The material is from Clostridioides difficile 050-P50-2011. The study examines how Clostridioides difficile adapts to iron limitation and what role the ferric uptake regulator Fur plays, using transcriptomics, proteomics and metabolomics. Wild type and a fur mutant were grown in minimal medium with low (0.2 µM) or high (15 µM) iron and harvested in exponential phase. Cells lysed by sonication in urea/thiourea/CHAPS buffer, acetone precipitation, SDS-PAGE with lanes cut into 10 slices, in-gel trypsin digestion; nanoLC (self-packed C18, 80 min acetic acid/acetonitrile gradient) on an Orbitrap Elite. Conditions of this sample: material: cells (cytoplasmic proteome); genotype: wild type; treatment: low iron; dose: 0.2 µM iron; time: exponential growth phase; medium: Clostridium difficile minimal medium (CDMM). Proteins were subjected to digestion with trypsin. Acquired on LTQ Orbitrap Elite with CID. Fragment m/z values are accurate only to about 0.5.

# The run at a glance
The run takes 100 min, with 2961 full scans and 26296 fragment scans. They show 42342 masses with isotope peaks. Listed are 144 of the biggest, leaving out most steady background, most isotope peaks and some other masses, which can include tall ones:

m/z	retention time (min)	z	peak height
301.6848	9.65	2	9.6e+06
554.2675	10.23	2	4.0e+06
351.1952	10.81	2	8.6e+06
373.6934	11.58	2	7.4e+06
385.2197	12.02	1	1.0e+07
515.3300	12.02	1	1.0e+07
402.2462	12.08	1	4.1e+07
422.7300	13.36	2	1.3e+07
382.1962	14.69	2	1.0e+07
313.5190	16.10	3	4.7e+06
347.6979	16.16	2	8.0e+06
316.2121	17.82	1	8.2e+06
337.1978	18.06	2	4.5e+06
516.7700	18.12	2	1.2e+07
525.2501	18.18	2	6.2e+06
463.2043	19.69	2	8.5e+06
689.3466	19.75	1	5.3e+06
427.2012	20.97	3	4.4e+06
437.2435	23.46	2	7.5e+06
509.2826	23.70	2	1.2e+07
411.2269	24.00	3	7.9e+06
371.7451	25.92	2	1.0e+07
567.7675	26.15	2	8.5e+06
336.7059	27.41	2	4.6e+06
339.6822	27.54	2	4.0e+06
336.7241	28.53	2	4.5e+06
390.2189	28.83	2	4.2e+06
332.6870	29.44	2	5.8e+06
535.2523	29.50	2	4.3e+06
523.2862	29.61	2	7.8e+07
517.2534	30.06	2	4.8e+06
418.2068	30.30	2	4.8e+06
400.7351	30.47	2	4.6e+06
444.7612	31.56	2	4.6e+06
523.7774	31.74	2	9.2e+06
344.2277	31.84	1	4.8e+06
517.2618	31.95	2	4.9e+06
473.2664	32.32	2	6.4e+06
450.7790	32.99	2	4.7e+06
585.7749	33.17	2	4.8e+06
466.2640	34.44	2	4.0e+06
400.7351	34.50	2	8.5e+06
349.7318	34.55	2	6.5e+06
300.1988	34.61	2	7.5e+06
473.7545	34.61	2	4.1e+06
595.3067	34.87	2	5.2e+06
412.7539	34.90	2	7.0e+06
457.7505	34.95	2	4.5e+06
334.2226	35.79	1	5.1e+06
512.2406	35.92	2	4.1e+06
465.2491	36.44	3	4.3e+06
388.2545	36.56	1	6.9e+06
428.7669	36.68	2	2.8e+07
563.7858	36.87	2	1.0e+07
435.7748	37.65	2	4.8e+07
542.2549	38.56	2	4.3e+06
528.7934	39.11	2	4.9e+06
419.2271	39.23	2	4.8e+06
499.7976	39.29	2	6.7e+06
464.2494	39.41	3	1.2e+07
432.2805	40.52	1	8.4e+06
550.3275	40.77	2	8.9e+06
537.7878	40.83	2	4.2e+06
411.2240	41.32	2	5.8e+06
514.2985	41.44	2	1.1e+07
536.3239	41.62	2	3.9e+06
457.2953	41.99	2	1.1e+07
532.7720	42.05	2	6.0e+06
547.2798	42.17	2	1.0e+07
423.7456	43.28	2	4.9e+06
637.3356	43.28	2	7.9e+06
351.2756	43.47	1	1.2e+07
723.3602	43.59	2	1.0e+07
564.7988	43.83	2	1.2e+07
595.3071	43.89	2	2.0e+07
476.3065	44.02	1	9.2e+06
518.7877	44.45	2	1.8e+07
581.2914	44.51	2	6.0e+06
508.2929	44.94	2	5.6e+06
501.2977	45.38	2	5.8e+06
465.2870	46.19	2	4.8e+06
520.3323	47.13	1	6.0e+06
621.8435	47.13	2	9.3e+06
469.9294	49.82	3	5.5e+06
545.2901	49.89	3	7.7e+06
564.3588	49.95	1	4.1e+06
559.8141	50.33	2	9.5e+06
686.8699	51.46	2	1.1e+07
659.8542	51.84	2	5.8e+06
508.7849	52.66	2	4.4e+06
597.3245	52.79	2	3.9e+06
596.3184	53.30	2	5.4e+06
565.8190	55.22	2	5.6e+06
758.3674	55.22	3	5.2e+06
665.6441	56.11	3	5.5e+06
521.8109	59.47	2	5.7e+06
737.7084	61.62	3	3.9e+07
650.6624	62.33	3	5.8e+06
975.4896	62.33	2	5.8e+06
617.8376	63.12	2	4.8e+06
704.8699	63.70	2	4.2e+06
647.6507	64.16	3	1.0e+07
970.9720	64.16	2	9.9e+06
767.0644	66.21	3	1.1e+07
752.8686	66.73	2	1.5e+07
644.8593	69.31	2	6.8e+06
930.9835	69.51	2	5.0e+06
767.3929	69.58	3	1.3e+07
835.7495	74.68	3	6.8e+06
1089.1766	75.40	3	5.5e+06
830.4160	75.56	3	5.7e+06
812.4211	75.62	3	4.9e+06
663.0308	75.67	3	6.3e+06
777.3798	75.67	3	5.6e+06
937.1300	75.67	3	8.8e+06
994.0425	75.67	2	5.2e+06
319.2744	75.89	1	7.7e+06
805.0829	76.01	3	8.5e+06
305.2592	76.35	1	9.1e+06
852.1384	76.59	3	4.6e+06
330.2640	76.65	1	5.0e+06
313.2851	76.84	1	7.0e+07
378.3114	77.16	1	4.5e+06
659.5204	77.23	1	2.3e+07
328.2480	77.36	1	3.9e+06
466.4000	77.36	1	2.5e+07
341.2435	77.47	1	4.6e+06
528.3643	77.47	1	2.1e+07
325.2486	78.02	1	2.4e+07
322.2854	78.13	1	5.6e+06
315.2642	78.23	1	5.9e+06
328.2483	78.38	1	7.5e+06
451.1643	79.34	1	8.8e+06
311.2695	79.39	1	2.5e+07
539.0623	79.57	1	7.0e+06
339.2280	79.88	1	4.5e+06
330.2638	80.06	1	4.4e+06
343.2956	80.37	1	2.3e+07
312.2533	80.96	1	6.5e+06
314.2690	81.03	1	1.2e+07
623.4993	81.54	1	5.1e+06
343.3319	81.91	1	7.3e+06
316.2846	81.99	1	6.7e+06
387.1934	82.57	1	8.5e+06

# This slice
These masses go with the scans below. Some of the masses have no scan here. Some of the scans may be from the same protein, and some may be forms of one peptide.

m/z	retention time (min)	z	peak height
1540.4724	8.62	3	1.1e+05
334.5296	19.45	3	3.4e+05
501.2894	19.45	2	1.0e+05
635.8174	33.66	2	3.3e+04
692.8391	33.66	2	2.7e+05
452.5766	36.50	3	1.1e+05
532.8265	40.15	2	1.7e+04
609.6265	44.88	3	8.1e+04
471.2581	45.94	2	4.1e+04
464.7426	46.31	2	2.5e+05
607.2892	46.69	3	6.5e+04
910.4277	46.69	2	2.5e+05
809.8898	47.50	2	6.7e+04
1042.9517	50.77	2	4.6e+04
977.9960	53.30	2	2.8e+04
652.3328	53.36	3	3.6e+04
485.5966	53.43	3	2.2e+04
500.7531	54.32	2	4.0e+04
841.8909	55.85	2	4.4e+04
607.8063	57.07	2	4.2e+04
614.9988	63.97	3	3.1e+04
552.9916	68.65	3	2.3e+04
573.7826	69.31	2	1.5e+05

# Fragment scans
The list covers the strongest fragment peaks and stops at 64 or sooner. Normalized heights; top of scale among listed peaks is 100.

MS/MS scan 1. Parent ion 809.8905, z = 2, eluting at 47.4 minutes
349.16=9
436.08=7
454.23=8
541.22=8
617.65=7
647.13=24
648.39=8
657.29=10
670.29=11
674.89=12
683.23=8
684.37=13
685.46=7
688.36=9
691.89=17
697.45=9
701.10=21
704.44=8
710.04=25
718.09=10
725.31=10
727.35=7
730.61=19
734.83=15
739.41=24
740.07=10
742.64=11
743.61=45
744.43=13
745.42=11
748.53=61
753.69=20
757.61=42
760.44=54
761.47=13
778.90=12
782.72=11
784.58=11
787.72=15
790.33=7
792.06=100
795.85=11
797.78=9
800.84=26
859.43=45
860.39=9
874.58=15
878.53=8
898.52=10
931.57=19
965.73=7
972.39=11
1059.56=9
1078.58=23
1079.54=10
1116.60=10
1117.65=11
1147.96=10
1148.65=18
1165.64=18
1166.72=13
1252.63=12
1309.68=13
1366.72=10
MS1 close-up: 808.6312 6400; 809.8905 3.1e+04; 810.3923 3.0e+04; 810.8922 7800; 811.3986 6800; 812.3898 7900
Leading candidate: ISSSKGSLGGGFSSGGFS
Confidence in the match: 99%
From: Keratin, type I cytoskeletal 10 (KRT10, P13645, Homo sapiens) (or a close relative), a common contaminant
Interpreted peaks: y4-H2O 349.16; y5-H2O 436.08; y5 454.23; y6 541.22; y7-H2O 670.29; y7 688.36; y16++ 710.04; y8-H2O 727.35; b17-H2O++ 748.53; y17++ 753.69; b17++ 757.61; b8 760.44; b8 13C 761.47; precursor-H2O++ 800.84; y10 859.43; y10 13C 860.39; b10 874.58; b11 931.57; y11 972.39; y12 1059.56; b12 1078.58; b12 13C 1079.54; y13 1116.60; b13-NH3 1148.65; b13 1165.64; b13 13C 1166.72; b14 1252.63; b15 1309.68; b16 1366.72

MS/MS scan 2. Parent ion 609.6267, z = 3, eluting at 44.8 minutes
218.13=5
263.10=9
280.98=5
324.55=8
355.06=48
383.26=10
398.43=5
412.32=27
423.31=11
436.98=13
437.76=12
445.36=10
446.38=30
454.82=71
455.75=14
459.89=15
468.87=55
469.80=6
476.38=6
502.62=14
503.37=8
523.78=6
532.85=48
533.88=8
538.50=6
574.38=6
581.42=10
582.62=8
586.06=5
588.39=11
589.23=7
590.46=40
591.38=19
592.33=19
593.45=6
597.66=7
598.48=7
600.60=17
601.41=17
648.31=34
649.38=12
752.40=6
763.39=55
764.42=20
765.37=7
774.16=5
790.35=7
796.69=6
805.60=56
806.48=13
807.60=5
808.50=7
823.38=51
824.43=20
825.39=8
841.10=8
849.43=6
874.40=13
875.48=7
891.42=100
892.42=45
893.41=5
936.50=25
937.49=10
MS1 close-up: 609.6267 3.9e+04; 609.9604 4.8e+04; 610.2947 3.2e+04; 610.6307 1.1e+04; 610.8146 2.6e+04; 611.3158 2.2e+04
Leading candidate: KM[+15.9949]LSEM[+15.9949]AIQDPEGFAK
Confidence in the match: 99%
From: Large ribosomal subunit protein bL20 (rplT, Q189N4)
Interpreted peaks: y2 218.13; b7++ 412.32; y8++ 446.38; b8-H2O++ 459.89; b8++ 468.87; b4 476.38; y9++ 502.62; b9-H2O++ 523.78; b9++ 532.85; y10++ 538.50; b10-H2O++ 581.42; b10++ 590.46; y6 648.31; y6 13C 649.38; b6 752.40; y7 763.39; y7 13C 764.42; b14++ 805.60; b7 823.38; b7 13C 824.43; b15++ or y15-H2O++ 841.10; y8-NH3 874.40; y8-NH3 13C 875.48; y8 891.42; y8 13C 892.42; b8 936.50; b8 13C 937.49

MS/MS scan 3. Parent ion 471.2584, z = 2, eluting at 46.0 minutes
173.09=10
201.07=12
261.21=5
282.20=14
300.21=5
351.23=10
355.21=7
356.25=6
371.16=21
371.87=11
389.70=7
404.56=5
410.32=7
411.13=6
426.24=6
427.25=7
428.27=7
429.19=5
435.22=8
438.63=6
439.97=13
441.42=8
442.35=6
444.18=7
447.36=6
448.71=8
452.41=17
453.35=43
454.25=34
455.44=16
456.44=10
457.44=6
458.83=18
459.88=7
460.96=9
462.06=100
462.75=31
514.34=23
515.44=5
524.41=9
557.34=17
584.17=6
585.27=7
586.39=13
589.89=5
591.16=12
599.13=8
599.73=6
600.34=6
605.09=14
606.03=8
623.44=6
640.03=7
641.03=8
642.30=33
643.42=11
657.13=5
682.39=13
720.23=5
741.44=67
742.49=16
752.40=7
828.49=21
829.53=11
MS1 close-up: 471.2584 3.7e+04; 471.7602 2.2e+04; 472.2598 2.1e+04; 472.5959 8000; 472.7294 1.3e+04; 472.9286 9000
Leading candidate: LSVQYFGK
Confidence in the match: 99%
From: Thiamine biosynthesis protein ThiH (thiH_2, A0AAX3H2J0)
Interpreted peaks: a2 173.09; b2 201.07; b3-H2O 282.20; b3 300.21; y3 351.23; y6++ 371.16; b4-H2O 410.32; b4 428.27; precursor-H2O++ 462.06; y4 514.34; y4 13C 515.44; b5 591.16; y5 642.30; y5 13C 643.42; b6-H2O 720.23; y6 741.44; y6 13C 742.49; y7 828.49; y7 13C 829.53

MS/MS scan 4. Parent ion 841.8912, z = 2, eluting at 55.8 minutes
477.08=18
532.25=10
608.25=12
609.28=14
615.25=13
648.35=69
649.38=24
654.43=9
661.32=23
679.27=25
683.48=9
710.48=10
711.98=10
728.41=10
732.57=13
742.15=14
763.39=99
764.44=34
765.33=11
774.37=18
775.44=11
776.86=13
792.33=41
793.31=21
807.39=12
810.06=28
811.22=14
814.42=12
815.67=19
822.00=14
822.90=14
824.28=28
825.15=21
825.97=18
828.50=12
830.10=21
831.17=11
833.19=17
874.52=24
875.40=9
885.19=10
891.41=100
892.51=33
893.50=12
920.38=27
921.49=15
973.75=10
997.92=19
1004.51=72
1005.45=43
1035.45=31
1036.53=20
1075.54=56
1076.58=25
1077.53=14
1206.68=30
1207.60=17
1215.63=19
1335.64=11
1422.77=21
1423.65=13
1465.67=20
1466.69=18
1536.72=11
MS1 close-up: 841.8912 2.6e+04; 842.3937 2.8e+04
Relative to scan 2, the neutral mass is about 144.09 Da lighter. Shared peaks include scan 2's y6, y7 and y8. Shifted by that mass: scan 2's b6 to 608.25 (b5 here), b7 to 679.27 (b6 here), b8 to 792.33 (b7 here).
Leading candidate: M[+15.9949]LSEMAIQDPEGFAK
Confidence in the match: 99%
From: Large ribosomal subunit protein bL20 (rplT, Q189N4)
Interpreted peaks: b4 477.08; b5 608.25; y6 648.35; y6 13C 649.38; b6-H2O 661.32; b6 679.27; y13++ 711.98; y7 763.39; y7 13C 764.44; b7-H2O 774.37; b7-H2O 13C 775.44; b7 792.33; b7 13C 793.31; y8 891.41; y8 13C 892.51; b8 920.38; b8 13C 921.49; y9 1004.51; y9 13C 1005.45; b9 1035.45; b9 13C 1036.53; y10 1075.54; y10 13C 1076.58; y11 1206.68; y11 13C 1207.60; y12 1335.64; y13 1422.77; y13 13C 1423.65; b13 1465.67; b13 13C 1466.69; b14 1536.72

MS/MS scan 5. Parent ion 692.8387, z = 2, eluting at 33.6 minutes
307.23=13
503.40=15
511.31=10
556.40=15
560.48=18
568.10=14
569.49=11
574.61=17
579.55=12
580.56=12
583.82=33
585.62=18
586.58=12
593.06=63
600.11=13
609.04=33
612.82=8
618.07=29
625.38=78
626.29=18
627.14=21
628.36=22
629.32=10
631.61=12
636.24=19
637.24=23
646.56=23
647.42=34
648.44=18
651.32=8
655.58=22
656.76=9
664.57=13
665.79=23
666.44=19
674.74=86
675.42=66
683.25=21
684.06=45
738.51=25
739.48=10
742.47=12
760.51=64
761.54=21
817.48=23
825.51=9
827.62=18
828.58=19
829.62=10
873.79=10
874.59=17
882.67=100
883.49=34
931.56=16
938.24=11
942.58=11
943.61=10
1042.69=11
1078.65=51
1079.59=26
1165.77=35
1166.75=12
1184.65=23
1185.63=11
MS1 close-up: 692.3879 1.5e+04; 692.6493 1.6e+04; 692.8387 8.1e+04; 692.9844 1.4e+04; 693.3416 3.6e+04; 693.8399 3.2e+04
Compared with scan 1, this peptide measures about 234.10 Da lighter. Recurring here: that scan's b8, b10, b11, b12 and b13. Moved by the same mass: scan 1's y6 to 307.23 (y4 here), y10 to 625.38 (y8 here), y11 to 738.51 (y9 here), y12 to 825.51 (y10 here), y13 to 882.67 (y11 here).
Leading candidate: ISSSKGSLGGGFSSGG
Confidence in the match: 99%
From: Keratin, type I cytoskeletal 10 (KRT10, P13645, Homo sapiens) (or a close relative), a common contaminant
Interpreted peaks: y4 307.23; b5 503.40; y6 511.31; b6 560.48; y14++ 593.06; y8 625.38; y8 13C 626.29; b7 647.42; b7 13C 648.44; precursor-H2O++ 684.06; y9 738.51; y9 13C 739.48; b8-H2O 742.47; b8 760.51; b8 13C 761.54; b9 817.48; y10 825.51; b10 874.59; y11 882.67; y11 13C 883.49; b11 931.56; b12 1078.65; b13 1165.77; b13 13C 1166.75; y14 1184.65; y14 13C 1185.63

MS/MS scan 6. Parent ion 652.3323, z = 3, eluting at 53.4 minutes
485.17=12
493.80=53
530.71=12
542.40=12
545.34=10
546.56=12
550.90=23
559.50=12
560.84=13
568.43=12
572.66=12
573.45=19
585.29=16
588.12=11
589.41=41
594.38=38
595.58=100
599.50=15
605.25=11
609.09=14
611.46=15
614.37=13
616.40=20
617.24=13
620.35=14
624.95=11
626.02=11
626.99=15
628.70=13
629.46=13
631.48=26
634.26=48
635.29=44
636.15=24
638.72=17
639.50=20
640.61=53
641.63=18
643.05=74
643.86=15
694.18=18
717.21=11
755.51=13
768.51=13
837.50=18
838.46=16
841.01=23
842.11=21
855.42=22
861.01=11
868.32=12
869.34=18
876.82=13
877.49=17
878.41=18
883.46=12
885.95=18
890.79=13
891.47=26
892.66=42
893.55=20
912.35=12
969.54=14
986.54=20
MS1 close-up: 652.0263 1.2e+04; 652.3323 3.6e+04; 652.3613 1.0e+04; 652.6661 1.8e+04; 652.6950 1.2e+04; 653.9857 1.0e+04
Leading candidate: AIANSDLGLNPSNDGEVIR
Confidence in the match: 90%
From: Ribosome-recycling factor (frr, Q185S5)
Interpreted peaks: y9++ 493.80; y10++ 550.90; y5 573.45; b13++ 634.26; b9 855.42; y17++ 885.95; b10 969.54; y9 986.54

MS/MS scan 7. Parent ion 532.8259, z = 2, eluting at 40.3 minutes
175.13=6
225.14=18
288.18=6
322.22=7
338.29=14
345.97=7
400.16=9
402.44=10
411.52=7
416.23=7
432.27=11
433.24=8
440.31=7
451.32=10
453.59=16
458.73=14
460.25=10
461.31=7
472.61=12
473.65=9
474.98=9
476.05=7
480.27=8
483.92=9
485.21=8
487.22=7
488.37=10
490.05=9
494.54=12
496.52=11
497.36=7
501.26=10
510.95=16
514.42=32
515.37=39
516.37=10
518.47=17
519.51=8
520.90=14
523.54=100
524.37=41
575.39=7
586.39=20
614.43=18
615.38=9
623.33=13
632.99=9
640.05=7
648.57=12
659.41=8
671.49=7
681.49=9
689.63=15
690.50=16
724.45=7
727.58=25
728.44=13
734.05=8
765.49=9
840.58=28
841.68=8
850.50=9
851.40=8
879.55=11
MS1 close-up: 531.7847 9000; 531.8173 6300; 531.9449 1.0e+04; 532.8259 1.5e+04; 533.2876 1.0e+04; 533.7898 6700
Leading candidate: SHIIPLGVTK
Confidence in the match: 35%
Other possibilities: anything else (65%)
From: Thiamine biosynthesis protein ThiH (thiH_2, A0AAX3H2J0), if the peptide is right
Interpreted peaks: b2 225.14; b3 338.29; b4 451.32; precursor-H2O++ 523.54; y6 614.43; y6 13C 615.38; a7 690.50; y7 727.58; y7 13C 728.44; y8 840.58; y8 13C 841.68

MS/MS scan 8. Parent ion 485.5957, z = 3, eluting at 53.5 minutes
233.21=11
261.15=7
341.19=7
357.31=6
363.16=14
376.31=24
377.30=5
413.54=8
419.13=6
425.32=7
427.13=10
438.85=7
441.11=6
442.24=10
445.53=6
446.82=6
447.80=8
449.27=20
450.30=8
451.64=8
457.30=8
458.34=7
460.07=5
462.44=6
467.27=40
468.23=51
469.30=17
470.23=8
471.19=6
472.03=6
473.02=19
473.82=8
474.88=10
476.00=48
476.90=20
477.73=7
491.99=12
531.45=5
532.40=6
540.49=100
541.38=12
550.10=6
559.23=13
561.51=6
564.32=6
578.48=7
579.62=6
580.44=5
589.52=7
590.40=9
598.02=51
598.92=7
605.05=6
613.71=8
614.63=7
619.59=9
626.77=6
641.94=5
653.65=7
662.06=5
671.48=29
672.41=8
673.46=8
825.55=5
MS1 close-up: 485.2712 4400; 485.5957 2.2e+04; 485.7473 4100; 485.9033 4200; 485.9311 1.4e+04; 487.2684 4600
Leading candidate: LFDPHAAINISTR
Confidence in the match: 99%
From: Thiamine biosynthesis protein ThiH (thiH_2, A0AAX3H2J0)
Interpreted peaks: a2 233.21; b2 261.15; b6++ 341.19; y3 363.16; b4 473.02; y4 476.00; y4 13C 476.90; y9++ 491.99; y10++ 540.49; y5 or b11++ 590.40; y11++ 598.02; y12++ 671.48

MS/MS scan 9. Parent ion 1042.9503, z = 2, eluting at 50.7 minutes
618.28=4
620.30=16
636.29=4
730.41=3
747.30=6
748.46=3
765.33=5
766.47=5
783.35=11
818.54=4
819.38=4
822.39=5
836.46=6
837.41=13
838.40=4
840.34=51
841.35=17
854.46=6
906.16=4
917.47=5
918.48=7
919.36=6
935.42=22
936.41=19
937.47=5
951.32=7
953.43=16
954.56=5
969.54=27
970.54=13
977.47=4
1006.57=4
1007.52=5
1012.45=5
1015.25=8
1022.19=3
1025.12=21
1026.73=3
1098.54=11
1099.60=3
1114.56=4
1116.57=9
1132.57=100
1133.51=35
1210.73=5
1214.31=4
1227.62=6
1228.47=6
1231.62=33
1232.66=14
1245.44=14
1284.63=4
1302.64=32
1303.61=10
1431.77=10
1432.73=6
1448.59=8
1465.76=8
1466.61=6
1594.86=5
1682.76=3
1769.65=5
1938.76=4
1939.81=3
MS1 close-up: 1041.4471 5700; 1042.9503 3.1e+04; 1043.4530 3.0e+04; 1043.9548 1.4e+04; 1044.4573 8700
Leading candidate: NTTSSYEAVYEGYSDDGVK
Confidence in the match: 99%
From: Uncharacterized protein (SAMEA1710456_02589, A0AAX3H1V2)
Interpreted peaks: y6 620.30; b6-H2O 636.29; b7 or y7 783.35; y8-H2O 822.39; b8-H2O 836.46; b8-NH3 837.41; b8-NH3 13C 838.40; y8 840.34; y8 13C 841.35; b8 854.46; b9-H2O or y17++ 935.42; y9-H2O 951.32; b9 953.43; b9 13C 954.56; y9 969.54; y9 13C 970.54; b10-H2O 1098.54; y10-H2O 1114.56; b10 1116.57; y10 1132.57; y10 13C 1133.51; b11-H2O 1227.62; b11-NH3 1228.47; y11 1231.62; y11 13C 1232.66; b11 1245.44; y12 1302.64; y12 13C 1303.61; y13 1431.77; y13 13C 1432.73; b13-NH3 1448.59; b13 1465.76; b13 13C 1466.61; y14 1594.86; b18 1938.76; b18 13C 1939.81

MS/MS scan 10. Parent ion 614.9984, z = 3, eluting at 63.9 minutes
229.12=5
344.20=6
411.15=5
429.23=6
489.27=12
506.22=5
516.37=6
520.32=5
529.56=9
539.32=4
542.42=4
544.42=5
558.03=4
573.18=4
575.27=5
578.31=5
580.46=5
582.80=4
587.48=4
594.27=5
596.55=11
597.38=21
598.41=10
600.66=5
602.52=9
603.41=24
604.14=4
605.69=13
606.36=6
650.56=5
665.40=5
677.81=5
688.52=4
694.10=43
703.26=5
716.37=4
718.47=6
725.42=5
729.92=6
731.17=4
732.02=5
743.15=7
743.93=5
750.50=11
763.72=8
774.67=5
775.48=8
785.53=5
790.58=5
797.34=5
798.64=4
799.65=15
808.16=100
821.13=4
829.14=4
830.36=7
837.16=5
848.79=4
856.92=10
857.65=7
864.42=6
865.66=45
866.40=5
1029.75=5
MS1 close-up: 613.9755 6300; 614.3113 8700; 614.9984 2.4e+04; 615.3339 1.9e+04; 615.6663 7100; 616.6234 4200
Leading candidate: IDDISKLDLNNLDINK
Confidence in the match: 99%
From: Mechanosensitive ion channel (KRQ00_001115, A0A9P3TV64)
Interpreted peaks: b2 229.12; b3 344.20; y4 489.27; y9++ 529.56; b5 544.42; y5 602.52; y11++ 650.56; y12++ 694.10; y6 716.37; y13++ 750.50; b7 785.53; y14++ 808.16; y7 830.36; y15-NH3++ or y15-H2O++ 856.92; y15++ 865.66

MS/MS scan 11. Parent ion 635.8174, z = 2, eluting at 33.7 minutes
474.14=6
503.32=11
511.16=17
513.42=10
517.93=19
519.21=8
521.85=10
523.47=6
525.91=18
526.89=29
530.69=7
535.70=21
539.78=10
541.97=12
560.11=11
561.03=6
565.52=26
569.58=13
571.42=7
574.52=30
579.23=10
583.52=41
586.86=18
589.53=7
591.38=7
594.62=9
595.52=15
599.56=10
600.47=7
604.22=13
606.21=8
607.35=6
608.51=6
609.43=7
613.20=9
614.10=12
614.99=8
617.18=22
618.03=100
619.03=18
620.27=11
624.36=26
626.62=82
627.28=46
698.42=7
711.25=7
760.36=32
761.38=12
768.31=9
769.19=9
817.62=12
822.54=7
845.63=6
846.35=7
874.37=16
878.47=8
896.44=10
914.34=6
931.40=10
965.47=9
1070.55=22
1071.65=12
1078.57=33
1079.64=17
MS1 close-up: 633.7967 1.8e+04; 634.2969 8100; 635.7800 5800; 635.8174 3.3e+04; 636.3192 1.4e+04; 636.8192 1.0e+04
Relative to scan 5, this peptide measures about 114.04 Da lighter. The two peak together, so the shorter may have broken off the longer in the ion source. Shared peaks include scan 5's b5, b6, b8, b9, b10, b11 and b12. Moved by the same mass: that scan's y8 to 511.16 (y6 here), y9 to 624.36 (y7 here), y10 to 711.25 (y8 here), y11 to 768.31 (y9 here), y14 to 1070.55 (y12 here).
Leading candidate: ISSSKGSLGGGFSS
Confidence in the match: 99%
From: Keratin, type I cytoskeletal 10 (KRT10, P13645, Homo sapiens) (or a close relative), a common contaminant
Interpreted peaks: b5 503.32; y6 511.16; y12++ 535.70; b6 560.11; y13++ 579.23; b13++ 583.52; y7 624.36; precursor-H2O++ 626.62; y8 711.25; b8 760.36; b8 13C 761.38; y9 768.31; b9 817.62; b10 874.37; y10-H2O 878.47; y10 896.44; b11-NH3 914.34; b11 931.40; y11-H2O 965.47; y12 1070.55; y12 13C 1071.65; b12 1078.57; b12 13C 1079.64

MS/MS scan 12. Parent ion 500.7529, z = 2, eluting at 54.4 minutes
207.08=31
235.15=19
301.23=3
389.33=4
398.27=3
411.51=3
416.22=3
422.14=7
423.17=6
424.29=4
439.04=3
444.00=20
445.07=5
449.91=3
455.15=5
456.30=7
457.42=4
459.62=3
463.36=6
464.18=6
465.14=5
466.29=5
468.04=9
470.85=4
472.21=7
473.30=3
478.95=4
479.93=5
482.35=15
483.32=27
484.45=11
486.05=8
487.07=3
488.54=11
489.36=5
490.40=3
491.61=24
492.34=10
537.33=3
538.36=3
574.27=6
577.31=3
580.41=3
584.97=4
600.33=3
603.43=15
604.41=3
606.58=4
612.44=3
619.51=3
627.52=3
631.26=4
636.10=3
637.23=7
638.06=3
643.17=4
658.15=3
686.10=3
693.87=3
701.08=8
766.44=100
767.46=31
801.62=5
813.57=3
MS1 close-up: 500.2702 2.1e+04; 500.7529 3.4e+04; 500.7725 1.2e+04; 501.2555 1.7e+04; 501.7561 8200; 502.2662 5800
Leading candidate: SFYDVIEK
Confidence in the match: 95%
From: Thiamine biosynthesis protein ThiH (thiH_2, A0AAX3H2J0)
Interpreted peaks: a2 207.08; b2 235.15; y3 389.33; b3 398.27; y4 488.54; precursor-H2O++ 491.61; y5 603.43; y5 13C 604.41; b5 612.44; y6 766.44; y6 13C 767.46

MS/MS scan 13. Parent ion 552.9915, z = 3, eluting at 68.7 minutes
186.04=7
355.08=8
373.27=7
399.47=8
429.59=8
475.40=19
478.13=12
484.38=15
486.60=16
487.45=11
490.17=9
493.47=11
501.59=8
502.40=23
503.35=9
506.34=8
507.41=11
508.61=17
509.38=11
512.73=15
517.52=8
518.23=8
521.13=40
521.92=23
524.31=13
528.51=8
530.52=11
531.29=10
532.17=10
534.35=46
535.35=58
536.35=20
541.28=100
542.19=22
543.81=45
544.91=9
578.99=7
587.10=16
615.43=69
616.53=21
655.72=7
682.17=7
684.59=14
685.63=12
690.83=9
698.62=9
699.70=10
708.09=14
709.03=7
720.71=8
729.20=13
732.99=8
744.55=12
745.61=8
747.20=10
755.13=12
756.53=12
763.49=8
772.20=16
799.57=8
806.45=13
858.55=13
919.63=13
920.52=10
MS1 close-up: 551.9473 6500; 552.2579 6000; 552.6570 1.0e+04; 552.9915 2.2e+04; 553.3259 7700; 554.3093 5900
Leading candidate: unassigned

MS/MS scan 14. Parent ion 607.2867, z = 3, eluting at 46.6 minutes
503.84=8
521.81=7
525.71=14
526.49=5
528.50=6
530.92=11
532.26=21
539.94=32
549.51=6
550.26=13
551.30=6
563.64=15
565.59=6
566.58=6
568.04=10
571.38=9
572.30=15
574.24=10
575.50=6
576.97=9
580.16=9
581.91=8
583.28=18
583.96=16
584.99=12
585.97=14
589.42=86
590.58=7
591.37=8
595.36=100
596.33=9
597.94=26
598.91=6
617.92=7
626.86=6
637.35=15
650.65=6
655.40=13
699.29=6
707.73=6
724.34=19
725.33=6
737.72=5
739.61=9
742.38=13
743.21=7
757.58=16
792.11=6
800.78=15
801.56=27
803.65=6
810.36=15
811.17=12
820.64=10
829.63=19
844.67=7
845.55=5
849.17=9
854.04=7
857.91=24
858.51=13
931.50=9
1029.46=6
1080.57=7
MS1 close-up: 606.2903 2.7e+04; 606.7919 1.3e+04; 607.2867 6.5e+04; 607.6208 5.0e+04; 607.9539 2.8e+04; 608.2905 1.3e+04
Against scan 1, the neutral mass is about 201.07 Da heavier. Recurring here: that scan's b11 and b17++. Shifted by that mass, divided by the ion's charge: scan 1's y6 to 742.38 (y9 here), y16++ to 810.36 (y19++ here), y17++ to 854.04 (y20++ here).
Leading candidate: ISSSKGSLGGGFSSGGFSGGS
Confidence in the match: 99%
From: Keratin, type I cytoskeletal 10 (KRT10, P13645, Homo sapiens) (or a close relative), a common contaminant
Interpreted peaks: b12++ 539.94; y7-H2O 550.26; y7-H2O 13C 551.30; y7 568.04; b13++ 583.28; b14++ 626.86; y8-H2O 637.35; y8 or b15++ 655.40; y9-H2O 724.34; y9-H2O 13C 725.33; y9 742.38; y9 13C 743.21; b17++ 757.58; y19++ 810.36; b19++ 829.63; y20++ 854.04; b20++ 857.91; b11 931.50

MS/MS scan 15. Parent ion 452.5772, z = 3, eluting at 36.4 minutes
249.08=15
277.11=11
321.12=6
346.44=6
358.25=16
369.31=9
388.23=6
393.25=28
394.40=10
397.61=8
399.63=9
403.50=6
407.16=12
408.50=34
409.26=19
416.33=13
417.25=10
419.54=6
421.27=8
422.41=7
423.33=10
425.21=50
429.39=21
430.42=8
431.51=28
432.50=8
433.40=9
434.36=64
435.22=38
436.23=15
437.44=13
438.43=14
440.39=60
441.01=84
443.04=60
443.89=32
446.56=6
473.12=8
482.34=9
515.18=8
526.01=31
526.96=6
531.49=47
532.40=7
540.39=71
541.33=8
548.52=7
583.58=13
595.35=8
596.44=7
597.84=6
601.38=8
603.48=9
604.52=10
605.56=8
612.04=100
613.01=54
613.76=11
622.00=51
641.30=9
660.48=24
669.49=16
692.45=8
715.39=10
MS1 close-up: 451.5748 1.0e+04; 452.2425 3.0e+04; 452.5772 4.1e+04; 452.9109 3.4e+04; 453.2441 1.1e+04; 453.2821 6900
Leading candidate: LYRPANTFVM[+15.9949]K
Confidence in the match: 99%
From: Large ribosomal subunit protein bL20 (rplT, Q189N4)
Interpreted peaks: a2 249.08; b2 277.11; y5++ 321.12; b6++ 358.25; y3 393.25; y3 13C 394.40; b3 433.40; b8++ 482.34; y4 or y9++ 540.39; b5 601.38; y10++ 622.00; y5 641.30; b6 715.39

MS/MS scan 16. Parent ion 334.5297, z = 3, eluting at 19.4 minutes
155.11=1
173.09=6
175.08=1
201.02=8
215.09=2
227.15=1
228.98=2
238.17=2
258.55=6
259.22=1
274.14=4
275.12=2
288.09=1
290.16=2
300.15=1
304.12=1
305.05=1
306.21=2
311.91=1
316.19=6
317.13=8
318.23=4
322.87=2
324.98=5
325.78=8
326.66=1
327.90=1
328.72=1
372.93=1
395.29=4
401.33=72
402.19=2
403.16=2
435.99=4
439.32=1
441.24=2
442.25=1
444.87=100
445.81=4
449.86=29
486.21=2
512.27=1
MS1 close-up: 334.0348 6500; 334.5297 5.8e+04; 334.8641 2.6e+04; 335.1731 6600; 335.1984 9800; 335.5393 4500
Leading candidate: LSGVEVNRK
Confidence in the match: 95%
From: Large ribosomal subunit protein bL20 (rplT, Q189N4)
Interpreted peaks: b2 201.02; y4++ 258.55; y7++ 401.33; y8++ 444.87

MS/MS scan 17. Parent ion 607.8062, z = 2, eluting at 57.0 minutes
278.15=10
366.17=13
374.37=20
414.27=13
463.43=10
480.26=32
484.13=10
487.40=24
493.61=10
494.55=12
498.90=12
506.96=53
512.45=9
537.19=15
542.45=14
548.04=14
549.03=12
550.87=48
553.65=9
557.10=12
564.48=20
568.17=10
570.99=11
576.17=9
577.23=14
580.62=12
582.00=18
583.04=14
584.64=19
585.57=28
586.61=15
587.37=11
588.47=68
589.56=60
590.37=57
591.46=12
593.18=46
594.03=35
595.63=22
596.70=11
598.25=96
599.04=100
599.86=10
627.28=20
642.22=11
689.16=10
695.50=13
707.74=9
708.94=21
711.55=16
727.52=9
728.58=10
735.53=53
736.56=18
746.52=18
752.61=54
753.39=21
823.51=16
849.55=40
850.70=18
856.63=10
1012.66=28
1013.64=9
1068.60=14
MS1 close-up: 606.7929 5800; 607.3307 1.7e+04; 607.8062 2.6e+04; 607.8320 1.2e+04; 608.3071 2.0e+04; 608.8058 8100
Leading candidate: SDYNFTINIK
Confidence in the match: 99%
From: Uncharacterized protein (SAMEA1710456_02589, A0AAX3H1V2)
Interpreted peaks: b3 366.17; y3 374.37; b4 480.26; y4 487.40; y8++ 506.96; y9++ 564.48; y5 588.47; precursor-H2O++ 599.04; b5 627.28; y6 735.53; y6 13C 736.56; b7-H2O 823.51; y7 849.55; y7 13C 850.70; y8 1012.66; y8 13C 1013.64; b9 1068.60

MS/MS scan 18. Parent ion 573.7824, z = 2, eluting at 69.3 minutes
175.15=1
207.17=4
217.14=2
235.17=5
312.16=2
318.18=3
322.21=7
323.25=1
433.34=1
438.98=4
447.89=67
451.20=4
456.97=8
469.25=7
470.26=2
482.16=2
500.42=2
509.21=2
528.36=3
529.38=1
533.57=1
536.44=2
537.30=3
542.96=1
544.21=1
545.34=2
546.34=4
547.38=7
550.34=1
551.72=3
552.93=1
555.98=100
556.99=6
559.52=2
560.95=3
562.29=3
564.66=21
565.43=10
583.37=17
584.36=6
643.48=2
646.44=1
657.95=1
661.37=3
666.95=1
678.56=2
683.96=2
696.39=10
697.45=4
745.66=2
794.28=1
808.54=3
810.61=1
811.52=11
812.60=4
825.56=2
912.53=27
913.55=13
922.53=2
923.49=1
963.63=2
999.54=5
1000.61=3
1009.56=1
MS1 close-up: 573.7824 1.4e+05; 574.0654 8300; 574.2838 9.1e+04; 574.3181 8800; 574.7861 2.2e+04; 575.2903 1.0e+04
Leading candidate: FSTDLNFFR
Confidence in the match: 99%
From: Uncharacterized protein (SAMEA1710456_02589, A0AAX3H1V2)
Interpreted peaks: a2 207.17; b2 235.17; b3-H2O 318.18; y2 322.21; y7-H2O++ 447.89; b4 451.20; y7++ 456.97; y3 469.25; y3 13C 470.26; y8++ 500.42; b5-H2O 546.34; precursor-H2O++ 564.66; y4 583.37; y4 13C 584.36; b6-NH3 661.37; y5 696.39; y5 13C 697.45; b7-NH3 808.54; y6 811.52; y6 13C 812.60; y7 912.53; y7 13C 913.55; y8 999.54; y8 13C 1000.61

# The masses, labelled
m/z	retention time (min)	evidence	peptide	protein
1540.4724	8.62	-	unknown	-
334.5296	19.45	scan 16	LSGVEVNRK	rplT
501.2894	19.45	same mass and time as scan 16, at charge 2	LSGVEVNRK	rplT
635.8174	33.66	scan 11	ISSSKGSLGGGFSS	KRT10 of Homo sapiens (or a close relative), a contaminant
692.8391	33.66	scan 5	ISSSKGSLGGGFSSGG	KRT10 of Homo sapiens (or a close relative), a contaminant
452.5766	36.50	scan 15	LYRPANTFVM[+15.9949]K	rplT
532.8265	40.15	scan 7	SHIIPLGVTK (only a guess)	Thiamine biosynthesis protein ThiH (A0AAX3H2J0), if the peptide is right
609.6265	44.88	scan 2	KM[+15.9949]LSEM[+15.9949]AIQDPEGFAK	rplT
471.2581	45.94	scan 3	LSVQYFGK	Thiamine biosynthesis protein ThiH (A0AAX3H2J0)
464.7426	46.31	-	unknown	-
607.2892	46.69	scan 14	ISSSKGSLGGGFSSGGFSGGS	KRT10 of Homo sapiens (or a close relative), a contaminant
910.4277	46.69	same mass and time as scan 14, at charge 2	ISSSKGSLGGGFSSGGFSGGS	KRT10 of Homo sapiens (or a close relative), a contaminant
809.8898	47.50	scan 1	ISSSKGSLGGGFSSGGFS	KRT10 of Homo sapiens (or a close relative), a contaminant
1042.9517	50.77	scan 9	NTTSSYEAVYEGYSDDGVK	Uncharacterized protein (A0AAX3H1V2)
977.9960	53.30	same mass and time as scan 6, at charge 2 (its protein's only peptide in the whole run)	AIANSDLGLNPSNDGEVIR	frr (rests on one peptide)
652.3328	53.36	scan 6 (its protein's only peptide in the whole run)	AIANSDLGLNPSNDGEVIR	frr (rests on one peptide)
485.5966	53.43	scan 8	LFDPHAAINISTR	Thiamine biosynthesis protein ThiH (A0AAX3H2J0)
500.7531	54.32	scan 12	SFYDVIEK	Thiamine biosynthesis protein ThiH (A0AAX3H2J0)
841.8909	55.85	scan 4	M[+15.9949]LSEMAIQDPEGFAK	rplT
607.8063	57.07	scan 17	SDYNFTINIK	Uncharacterized protein (A0AAX3H1V2)
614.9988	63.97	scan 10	IDDISKLDLNNLDINK	Mechanosensitive ion channel (A0A9P3TV64)
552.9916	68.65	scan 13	unknown	-
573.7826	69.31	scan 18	FSTDLNFFR	Uncharacterized protein (A0AAX3H1V2)

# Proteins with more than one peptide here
- Scans 1, 5, 11 and 14: 4 peptides of Keratin, type I cytoskeletal 10 (KRT10, P13645, Homo sapiens), a common contaminant. These scans cover residues 36-56 of its 584 residues.
- Scans 2, 4, 15 and 16: 4 peptides of Large ribosomal subunit protein bL20 (rplT, Q189N4). These scans cover residues 31-41 and 85-108 of its 118 residues.
- Scans 3, 8 and 12: 3 peptides of Thiamine biosynthesis protein ThiH (thiH_2, A0AAX3H2J0). These scans cover residues 2-9, 63-70 and 287-299 of its 367 residues. Scan 7 may belong here too.
- Scans 9, 17 and 18: 3 peptides of Uncharacterized protein (SAMEA1710456_02589, A0AAX3H1V2). These scans cover residues 97-124 and 209-218 of its 265 residues.